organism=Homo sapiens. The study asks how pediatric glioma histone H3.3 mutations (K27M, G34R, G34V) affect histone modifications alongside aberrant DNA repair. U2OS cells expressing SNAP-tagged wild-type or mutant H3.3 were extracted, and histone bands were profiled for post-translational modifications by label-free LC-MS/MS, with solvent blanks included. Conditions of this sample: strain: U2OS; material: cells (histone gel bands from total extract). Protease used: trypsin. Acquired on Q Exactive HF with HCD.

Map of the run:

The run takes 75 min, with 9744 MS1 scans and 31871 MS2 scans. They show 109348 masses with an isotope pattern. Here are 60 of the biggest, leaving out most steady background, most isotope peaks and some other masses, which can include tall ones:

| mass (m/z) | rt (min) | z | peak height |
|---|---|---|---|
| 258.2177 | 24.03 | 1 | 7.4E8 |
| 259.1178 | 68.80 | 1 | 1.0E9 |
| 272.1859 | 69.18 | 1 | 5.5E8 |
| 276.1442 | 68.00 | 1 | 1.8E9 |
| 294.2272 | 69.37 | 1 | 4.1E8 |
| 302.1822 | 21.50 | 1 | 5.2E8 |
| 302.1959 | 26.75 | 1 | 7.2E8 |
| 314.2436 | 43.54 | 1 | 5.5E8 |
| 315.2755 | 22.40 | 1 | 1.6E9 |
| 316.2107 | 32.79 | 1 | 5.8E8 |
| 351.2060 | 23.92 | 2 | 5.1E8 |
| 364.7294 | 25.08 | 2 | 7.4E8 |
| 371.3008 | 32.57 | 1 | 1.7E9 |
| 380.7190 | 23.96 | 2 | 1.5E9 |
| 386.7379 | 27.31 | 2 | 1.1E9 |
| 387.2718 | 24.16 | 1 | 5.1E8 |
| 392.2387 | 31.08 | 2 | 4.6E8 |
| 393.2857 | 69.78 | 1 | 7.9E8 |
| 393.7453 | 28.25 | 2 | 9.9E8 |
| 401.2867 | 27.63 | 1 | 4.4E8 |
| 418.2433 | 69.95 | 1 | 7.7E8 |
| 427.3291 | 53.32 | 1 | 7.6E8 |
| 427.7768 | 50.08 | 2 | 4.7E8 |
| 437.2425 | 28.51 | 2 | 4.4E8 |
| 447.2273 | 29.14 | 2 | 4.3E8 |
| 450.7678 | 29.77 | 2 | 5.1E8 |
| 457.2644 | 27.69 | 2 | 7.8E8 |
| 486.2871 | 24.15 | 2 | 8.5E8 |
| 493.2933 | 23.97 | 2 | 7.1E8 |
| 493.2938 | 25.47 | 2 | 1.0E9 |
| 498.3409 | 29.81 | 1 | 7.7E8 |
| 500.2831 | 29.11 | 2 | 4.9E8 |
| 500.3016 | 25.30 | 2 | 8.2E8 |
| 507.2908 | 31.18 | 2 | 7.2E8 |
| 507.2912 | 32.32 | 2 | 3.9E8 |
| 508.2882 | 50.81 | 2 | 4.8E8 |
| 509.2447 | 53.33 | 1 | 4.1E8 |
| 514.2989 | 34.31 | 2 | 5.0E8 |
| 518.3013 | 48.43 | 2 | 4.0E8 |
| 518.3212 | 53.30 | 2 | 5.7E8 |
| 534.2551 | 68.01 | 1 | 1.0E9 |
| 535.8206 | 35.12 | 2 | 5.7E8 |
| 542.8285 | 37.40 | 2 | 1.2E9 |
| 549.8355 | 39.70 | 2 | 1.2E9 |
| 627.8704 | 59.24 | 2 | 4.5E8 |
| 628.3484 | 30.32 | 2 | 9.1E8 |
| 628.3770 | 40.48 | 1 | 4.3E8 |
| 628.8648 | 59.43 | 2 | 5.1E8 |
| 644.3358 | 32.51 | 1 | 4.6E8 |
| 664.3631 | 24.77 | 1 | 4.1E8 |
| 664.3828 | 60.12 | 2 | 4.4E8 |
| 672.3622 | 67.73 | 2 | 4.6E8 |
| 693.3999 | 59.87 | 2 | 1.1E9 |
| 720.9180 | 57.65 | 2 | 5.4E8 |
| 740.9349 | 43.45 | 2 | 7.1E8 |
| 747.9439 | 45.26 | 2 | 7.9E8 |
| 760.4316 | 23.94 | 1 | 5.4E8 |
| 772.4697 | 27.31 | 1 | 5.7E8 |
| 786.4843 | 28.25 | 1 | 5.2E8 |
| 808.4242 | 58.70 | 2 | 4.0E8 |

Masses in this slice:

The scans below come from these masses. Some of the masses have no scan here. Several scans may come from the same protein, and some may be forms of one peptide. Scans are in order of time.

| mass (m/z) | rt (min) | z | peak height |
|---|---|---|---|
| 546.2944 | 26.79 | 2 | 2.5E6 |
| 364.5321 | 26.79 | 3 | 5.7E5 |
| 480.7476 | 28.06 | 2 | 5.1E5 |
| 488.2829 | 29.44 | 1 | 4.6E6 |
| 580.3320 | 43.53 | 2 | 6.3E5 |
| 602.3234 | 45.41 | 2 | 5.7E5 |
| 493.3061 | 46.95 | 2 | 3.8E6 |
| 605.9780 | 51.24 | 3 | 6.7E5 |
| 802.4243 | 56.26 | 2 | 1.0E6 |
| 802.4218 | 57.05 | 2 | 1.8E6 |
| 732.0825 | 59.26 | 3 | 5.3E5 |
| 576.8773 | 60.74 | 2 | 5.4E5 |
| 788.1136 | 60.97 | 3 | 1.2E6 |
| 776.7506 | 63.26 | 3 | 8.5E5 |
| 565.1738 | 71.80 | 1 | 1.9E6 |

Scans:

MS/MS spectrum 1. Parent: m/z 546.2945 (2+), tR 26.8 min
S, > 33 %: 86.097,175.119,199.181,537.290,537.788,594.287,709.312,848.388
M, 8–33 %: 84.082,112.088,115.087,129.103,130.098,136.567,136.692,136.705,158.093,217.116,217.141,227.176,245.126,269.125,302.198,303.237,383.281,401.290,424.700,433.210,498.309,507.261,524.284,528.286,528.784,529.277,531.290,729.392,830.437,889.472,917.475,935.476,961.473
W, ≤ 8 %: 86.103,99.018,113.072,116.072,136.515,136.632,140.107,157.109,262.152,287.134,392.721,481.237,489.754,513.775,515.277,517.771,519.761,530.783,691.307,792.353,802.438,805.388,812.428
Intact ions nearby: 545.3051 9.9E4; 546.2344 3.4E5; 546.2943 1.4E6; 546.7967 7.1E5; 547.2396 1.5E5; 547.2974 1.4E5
Candidates, best first:
1) ILRDSSGTSR - 0.99
Matched peaks: y1 = 175.119; y2 = 262.152; y5 = 507.261; y6 = 594.287; y7 = 709.312; y8 2+ = 433.210; y9 2+ = 489.754; b2 = 227.176; b3 = 383.281; b4 = 498.309; b7 = 729.392; b8 = 830.437; b9 = 917.475; y1-H2O = 157.109; y1-NH3 = 158.093; y2-NH3 = 245.126; y7-H2O = 691.307; y8-NH3 = 848.388; y8-NH3 2+ = 424.700; y9-NH3 = 961.473; y9-NH3 2+ = 481.237; b8-H2O = 812.428; a2 = 199.181; a9 = 889.472; precursor-H2O 2+ = 537.290; precursor-NH3 2+ = 537.788; imm(L/I) = 86.097; imm(R-NH3) = 112.088

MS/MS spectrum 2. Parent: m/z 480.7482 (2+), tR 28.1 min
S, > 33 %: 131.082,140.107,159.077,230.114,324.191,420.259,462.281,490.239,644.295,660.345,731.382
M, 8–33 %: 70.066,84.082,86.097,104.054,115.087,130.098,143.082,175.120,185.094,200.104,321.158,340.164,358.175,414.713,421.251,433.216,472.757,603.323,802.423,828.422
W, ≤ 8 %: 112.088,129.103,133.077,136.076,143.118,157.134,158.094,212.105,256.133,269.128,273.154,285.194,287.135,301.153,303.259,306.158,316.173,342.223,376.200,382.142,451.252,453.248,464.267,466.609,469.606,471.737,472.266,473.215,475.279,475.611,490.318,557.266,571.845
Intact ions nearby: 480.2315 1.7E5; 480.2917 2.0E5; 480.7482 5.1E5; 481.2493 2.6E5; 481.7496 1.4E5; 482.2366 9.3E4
Candidates, best first:
1) SAAAGLGGGGSR - 0.99
Matched peaks: y1 = 175.120; y4 = 376.200; y5 = 433.216; y6 = 490.239; y7 = 603.323; y8 = 660.345; y9 = 731.382; y10 = 802.423; b2 = 159.077; b3 = 230.114; b4 = 301.153; b5 = 358.175; y1-NH3 = 158.094; y6-NH3 = 473.215; b3-H2O = 212.105; b5-H2O = 340.164; b6-H2O = 453.248; a2 = 131.082; internal AA-CO = 115.087; internal AA = 143.082; internal AAG = 200.104; imm(L/I) = 86.097; imm(R-NH3) = 112.088

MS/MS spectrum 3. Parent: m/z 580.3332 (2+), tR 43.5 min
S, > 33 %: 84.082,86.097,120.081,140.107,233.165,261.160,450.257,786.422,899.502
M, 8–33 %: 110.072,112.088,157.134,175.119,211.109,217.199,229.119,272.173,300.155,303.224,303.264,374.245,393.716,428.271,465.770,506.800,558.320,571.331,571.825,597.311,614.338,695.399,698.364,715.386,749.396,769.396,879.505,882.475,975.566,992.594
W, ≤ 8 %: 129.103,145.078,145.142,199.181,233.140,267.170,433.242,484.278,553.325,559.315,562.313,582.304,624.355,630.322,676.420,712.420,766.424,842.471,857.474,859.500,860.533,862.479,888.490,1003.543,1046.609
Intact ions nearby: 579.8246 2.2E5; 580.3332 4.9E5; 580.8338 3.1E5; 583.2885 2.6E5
Candidates, best first:
1) FLIATGERPR - 0.99
Matched peaks: y1 = 175.119; y2 = 272.173; y3 = 428.271; y5 = 614.338; y6 = 715.386; y7 = 786.422; y7 2+ = 393.716; y8 = 899.502; y8 2+ = 450.257; y9 2+ = 506.800; b2 = 261.160; b3 = 374.245; b8 = 888.490; y5-NH3 = 597.311; y6-NH3 = 698.364; y7-NH3 = 769.396; y8-NH3 = 882.475; b9-H2O 2+ = 484.278; a2 = 233.165; precursor-H2O 2+ = 571.331; precursor-NH3 2+ = 571.825; imm(L/I) = 86.097; imm(R-NH3) = 112.088; imm(F) = 120.081

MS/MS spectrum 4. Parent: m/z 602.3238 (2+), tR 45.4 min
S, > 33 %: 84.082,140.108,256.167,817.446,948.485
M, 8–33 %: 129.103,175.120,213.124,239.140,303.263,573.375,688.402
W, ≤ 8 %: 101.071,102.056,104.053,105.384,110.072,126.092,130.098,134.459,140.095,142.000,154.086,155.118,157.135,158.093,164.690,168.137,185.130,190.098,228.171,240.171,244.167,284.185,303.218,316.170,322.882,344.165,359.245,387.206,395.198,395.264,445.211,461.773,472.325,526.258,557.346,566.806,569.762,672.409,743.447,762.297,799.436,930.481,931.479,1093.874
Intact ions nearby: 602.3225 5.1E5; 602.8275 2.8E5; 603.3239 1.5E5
Candidates, best first:
1) AK[+56.0262]MEDTLK[+56.0262]R - 0.90
Matched peaks: y1 = 175.120; y2 = 359.245; y3 = 472.325; y4 = 573.375; y5 = 688.402; y6 = 817.446; y7 = 948.485; y8 2+ = 566.806; b2 = 256.167; b3 = 387.206; y1-NH3 = 158.093; y6-H2O = 799.436; y7-H2O = 930.481; b2-NH3 = 239.140; a2 = 228.171; internal K[+56.0262]M = 316.170; internal K[+56.0262]ME = 445.211; imm(E) = 102.056; imm(M) = 104.053; y7-H2O isotope = 931.479

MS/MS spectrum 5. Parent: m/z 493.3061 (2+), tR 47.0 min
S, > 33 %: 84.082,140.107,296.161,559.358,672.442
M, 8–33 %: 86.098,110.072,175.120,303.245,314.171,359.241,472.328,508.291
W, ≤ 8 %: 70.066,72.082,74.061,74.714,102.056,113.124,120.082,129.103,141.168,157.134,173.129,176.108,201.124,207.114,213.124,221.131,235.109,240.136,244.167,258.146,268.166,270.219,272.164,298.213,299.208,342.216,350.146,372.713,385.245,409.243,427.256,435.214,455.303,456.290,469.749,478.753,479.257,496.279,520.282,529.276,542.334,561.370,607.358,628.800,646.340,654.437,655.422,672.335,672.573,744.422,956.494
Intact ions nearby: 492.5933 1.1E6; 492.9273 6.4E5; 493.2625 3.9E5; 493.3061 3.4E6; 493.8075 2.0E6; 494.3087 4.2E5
Candidates, best first:
1) EK[+56.0262]ISLK[+56.0262]R - 0.90
Matched peaks: y1 = 175.120; y2 = 359.241; y3 = 472.328; y4 = 559.358; y5 = 672.442; b2 = 314.171; b3 = 427.256; y2-NH3 = 342.216; y3-NH3 = 455.303; y4-NH3 = 542.334; y5-H2O = 654.437; b2-H2O = 296.161; b3-H2O = 409.243; b4-H2O = 496.279; a1 = 102.056; internal IS-CO = 173.129; internal IS = 201.124; internal K[+56.0262]I-CO = 270.219; internal K[+56.0262]I = 298.213; internal K[+56.0262]IS = 385.245; imm(L/I) = 86.098

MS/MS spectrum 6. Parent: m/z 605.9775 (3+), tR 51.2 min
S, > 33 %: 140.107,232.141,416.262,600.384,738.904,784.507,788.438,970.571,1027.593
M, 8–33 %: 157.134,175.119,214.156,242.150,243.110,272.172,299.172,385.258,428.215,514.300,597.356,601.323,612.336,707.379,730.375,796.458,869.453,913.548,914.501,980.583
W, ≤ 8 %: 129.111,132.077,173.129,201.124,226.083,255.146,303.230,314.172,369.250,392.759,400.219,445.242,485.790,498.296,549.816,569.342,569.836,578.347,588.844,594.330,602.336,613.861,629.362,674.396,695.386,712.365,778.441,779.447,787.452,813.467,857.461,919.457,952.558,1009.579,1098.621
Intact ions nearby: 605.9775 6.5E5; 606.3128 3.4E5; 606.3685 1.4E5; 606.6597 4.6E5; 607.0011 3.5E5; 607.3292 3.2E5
Candidates, best first:
1) LSDSPSMK[+56.0262]K[+56.0262]ESELPR - 0.90
Matched peaks: y1 = 175.119; y2 = 272.172; y3 = 385.258; y4 = 514.300; y6 = 730.375; y7 = 914.501; y8 = 1098.621; y8 2+ = 549.816; y11 2+ = 707.379; b2 = 201.124; y2-NH3 = 255.146; y6-H2O = 712.365; a2 = 173.129

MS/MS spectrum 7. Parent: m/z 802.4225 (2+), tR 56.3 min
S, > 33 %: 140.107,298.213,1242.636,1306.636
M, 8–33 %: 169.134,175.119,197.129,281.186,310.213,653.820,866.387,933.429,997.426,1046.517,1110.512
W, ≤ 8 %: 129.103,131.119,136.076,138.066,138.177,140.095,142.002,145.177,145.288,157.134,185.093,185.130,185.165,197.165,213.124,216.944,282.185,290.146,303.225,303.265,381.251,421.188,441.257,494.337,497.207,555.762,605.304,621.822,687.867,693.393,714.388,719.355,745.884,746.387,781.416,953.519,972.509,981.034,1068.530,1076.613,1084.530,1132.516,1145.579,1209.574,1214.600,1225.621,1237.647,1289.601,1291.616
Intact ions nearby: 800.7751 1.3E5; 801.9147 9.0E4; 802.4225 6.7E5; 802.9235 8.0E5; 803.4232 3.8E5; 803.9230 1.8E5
Candidates, best first:
1) IK[+56.0262]PVLMM[+15.9949]NK[+56.0262]MDR - 0.85
Matched peaks: y1 = 175.119; y2 = 290.146; y3 = 421.188; y4 = 605.304; y5 = 719.355; y6 = 866.387; y7 = 997.426; y8 = 1110.512; y8 2+ = 555.762; y9 = 1209.574; y10 = 1306.636; y10 2+ = 653.820; y11 2+ = 745.884; b2 = 298.213; b4 = 494.337; y7-CH4SO = 933.429; y8-CH4SO = 1046.517; y9-CH4SO = 1145.579; y10-CH4SO = 1242.636; y10-NH3 = 1289.601; y10-CH4SO 2+ = 621.822; b2-NH3 = 281.186; internal PVL = 310.213; internal K[+56.0262]PV = 381.251; internal PVLM = 441.257; y11 2+ isotope = 746.387

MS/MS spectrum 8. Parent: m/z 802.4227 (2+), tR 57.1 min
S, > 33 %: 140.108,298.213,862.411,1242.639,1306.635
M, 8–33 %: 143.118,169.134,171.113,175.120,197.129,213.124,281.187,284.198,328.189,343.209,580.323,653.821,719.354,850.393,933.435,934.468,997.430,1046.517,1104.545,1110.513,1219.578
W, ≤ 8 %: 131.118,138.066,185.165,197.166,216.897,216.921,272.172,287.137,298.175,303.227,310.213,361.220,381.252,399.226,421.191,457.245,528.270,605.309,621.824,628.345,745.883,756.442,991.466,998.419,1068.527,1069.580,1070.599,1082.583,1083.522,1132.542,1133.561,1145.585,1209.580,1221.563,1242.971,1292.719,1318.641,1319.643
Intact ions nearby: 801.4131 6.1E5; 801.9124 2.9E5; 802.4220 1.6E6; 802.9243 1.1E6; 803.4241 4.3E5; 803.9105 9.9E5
Same precursor as scan 7. A modification may sit on another residue here, which would move the fragments between the two sites. The peaks in common include scan 7's y4, y5, y7, y8, y9, y10, y10 2+ and y11 2+.
Candidates, best first:
1) IK[+56.0262]PVLM[+15.9949]MNK[+56.0262]MDR - 0.90
Matched peaks: y1 = 175.120; y3 = 421.191; y4 = 605.309; y5 = 719.354; y6 = 850.393; y7 = 997.430; y8 = 1110.513; y9 = 1209.580; y10 = 1306.635; y10 2+ = 653.821; y11 2+ = 745.883; b2 = 298.213; y7-CH4SO = 933.435; y8-CH4SO = 1046.517; y9-CH4SO = 1145.585; y10-CH4SO = 1242.639; y10-CH4SO 2+ = 621.824; b2-NH3 = 281.187; internal PVL = 310.213; internal K[+56.0262]PV = 381.252

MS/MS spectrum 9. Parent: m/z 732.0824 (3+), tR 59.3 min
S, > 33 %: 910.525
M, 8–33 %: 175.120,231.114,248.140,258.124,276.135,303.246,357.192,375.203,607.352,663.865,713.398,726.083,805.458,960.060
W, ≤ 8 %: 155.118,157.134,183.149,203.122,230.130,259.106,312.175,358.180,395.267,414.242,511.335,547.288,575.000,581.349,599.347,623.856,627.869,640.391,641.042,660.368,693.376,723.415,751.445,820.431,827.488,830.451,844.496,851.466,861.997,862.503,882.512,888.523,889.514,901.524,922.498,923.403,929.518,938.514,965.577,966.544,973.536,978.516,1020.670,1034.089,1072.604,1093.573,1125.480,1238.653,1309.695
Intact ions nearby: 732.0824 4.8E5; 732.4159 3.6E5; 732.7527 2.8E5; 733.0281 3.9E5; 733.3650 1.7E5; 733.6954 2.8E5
Candidates, best first:
1) QFVPIK[+56.0262]VEQIEAGTPGRLR - 0.90
Matched peaks: y1 = 175.120; y8 = 827.488; y8 2+ = 414.242; y11 2+ = 599.347; y12 2+ = 663.865; y13 2+ = 713.398; y14 2+ = 805.458; y15 2+ = 861.997; y16 2+ = 910.525; y16 3+ = 607.352; y17 2+ = 960.060; b2 = 276.135; b3 = 375.203; y5-NH3 = 581.349; y9-H2O = 938.514; y12-NH3 = 1309.695; y16-H2O 2+ = 901.524; b2-H2O = 258.124; b2-NH3 = 259.106; b3-H2O = 357.192; b3-NH3 = 358.180; b6-H2O = 751.445; a2 = 248.140; precursor-H2O 3+ = 726.083; internal PIK[+56.0262] = 395.267; y15 2+ isotope = 862.503

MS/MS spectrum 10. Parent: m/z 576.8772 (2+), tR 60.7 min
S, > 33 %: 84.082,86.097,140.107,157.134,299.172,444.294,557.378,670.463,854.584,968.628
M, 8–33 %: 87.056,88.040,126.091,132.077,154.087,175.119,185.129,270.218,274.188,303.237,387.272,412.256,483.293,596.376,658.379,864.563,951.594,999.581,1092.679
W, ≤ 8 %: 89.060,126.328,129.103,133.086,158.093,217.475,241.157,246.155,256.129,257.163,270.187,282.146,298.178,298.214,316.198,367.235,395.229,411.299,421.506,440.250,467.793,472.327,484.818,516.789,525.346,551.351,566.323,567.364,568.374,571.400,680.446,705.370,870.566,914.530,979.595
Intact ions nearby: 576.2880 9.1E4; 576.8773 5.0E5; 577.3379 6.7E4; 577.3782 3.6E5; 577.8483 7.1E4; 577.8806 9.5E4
Candidates, best first:
1) AINK[+56.0262]LIGLVR - 0.90
Matched peaks: y1 = 175.119; y2 = 274.188; y3 = 387.272; y4 = 444.294; y5 = 557.378; y6 = 670.463; y7 = 854.584; y8 = 968.628; y8 2+ = 484.818; b2 = 185.129; b3 = 299.172; b4 = 483.293; b5 = 596.376; y1-NH3 = 158.093; y2-NH3 = 257.163; y8-NH3 = 951.594; b3-NH3 = 282.146; a2 = 157.134; internal K[+56.0262]L-CO = 270.218; internal K[+56.0262]L = 298.214; internal K[+56.0262]LI = 411.299; internal INK[+56.0262] = 412.256; imm(L/I) = 86.097; imm(N) = 87.056

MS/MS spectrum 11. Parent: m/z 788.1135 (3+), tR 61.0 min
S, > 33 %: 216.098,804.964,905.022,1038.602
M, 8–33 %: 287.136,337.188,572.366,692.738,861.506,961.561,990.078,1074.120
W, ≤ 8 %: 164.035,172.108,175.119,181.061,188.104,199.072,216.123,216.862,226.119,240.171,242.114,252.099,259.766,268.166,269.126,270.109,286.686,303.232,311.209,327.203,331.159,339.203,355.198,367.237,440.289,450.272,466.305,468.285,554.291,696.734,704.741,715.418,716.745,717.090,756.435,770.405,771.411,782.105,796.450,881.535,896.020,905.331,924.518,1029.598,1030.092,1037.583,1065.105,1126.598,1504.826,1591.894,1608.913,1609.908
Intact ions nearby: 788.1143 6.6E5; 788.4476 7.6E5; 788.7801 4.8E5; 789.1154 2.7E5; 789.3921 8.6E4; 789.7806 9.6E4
Candidates, best first:
1) SQAPGISLPGVLVGNK[+56.0262]TDLAGRR - 0.40
Matched peaks: y1 = 175.119; y5 = 572.366; y5 2+ = 286.686; y14 2+ = 756.435; y15 = 1608.913; y15 2+ = 804.964; y16 2+ = 861.506; y17 2+ = 905.022; y18 2+ = 961.561; y19 2+ = 990.078; y20 2+ = 1038.602; y20 3+ = 692.738; y21 2+ = 1074.120; b2 = 216.098; b3 = 287.136; b6 = 554.291; y7-NH3 = 771.411; y10-NH3 = 1126.598; y15-NH3 = 1591.894; y15-NH3 2+ = 796.450; y17-H2O 2+ = 896.020; y20-H2O 2+ = 1029.598; y20-NH3 2+ = 1030.092; b2-NH3 = 199.072; b3-H2O = 269.126; b3-NH3 = 270.109; a2 = 188.104; precursor-H2O 3+ = 782.105; internal APG = 226.119; internal PGI = 268.166; internal APGI = 339.203; internal PGIS = 355.198; internal LPGV = 367.237; internal PGVLV = 466.305; internal PGISL = 468.285; y15 isotope = 1609.908

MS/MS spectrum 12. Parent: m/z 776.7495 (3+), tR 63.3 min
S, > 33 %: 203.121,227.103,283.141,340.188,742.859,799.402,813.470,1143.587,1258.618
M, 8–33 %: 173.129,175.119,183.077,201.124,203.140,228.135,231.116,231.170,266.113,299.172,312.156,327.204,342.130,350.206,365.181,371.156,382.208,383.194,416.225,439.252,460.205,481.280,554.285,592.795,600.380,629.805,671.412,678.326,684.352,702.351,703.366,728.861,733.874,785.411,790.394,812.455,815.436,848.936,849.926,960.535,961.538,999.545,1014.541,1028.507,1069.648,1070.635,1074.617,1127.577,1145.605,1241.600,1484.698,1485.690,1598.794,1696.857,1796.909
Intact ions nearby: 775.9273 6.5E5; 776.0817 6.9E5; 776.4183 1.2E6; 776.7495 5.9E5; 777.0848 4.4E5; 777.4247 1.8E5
Candidates, best first:
1) MVQSK[+56.0262]RDIEDPEIVVQATVL picked at isotope +2 - 0.40
Matched peaks: y2 = 231.170; b2 = 231.116; b8 = 1014.541; b9 = 1143.587; b10 = 1258.618; b10 2+ = 629.805; b11 2+ = 678.326; b12 = 1484.698; b12 2+ = 742.859; b13 2+ = 799.402; b14 = 1696.857; b14 2+ = 848.936; b10-NH3 = 1241.600; b13-H2O 2+ = 790.394; a2 = 203.121; internal VQA = 299.172; internal VVQ = 327.204; internal PEI = 340.188; internal EDP = 342.130; internal PEIV = 439.252; b12 isotope = 1485.690

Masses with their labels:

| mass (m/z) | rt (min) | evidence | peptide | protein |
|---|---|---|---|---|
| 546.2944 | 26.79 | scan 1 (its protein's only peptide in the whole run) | ILRDSSGTSR | RBMS1 (rests on one peptide) |
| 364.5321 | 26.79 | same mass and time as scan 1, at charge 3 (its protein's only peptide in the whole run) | ILRDSSGTSR | RBMS1 (rests on one peptide) |
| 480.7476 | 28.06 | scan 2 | SAAAGLGGGGSR | OSBPL10 |
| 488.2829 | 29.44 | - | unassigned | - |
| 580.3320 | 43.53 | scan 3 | FLIATGERPR | TXNRD1 |
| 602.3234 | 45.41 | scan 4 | AK[+56.0262]MEDTLK[+56.0262]R | GARS1 |
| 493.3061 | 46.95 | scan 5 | EK[+56.0262]ISLK[+56.0262]R | POLDIP3 (or a close relative) |
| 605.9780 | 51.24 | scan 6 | LSDSPSMK[+56.0262]K[+56.0262]ESELPR | POLDIP3 |
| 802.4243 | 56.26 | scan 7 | IK[+56.0262]PVLMM[+15.9949]NK[+56.0262]MDR | EEF2 |
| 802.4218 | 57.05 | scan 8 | IK[+56.0262]PVLM[+15.9949]MNK[+56.0262]MDR | EEF2 |
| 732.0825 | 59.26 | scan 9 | QFVPIK[+56.0262]VEQIEAGTPGRLR | TXNRD1 |
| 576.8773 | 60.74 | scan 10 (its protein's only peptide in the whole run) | AINK[+56.0262]LIGLVR | GATB (rests on one peptide) |
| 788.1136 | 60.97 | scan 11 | SQAPGISLPGVLVGNK[+56.0262]TDLAGRR (only a guess) | IFT27, if the peptide is right |
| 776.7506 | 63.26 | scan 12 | MVQSK[+56.0262]RDIEDPEIVVQATVL picked at isotope +2 (only a guess) | PDXK, if the peptide is right |
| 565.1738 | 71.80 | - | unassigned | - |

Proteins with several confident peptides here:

- Scans 3 and 9: 2 peptides of Thioredoxin reductase 1, cytoplasmic (TXNRD1, Q16881). These scans cover residues 307-316 and 400-418 of its 649 residues.
- Scans 5 and 6: 2 peptides of Polymerase delta-interacting protein 3 (POLDIP3, Q9BY77). These scans cover residues 119-125 and 365-379 of its 421 residues. 1 of the peptides could also come from a close relative.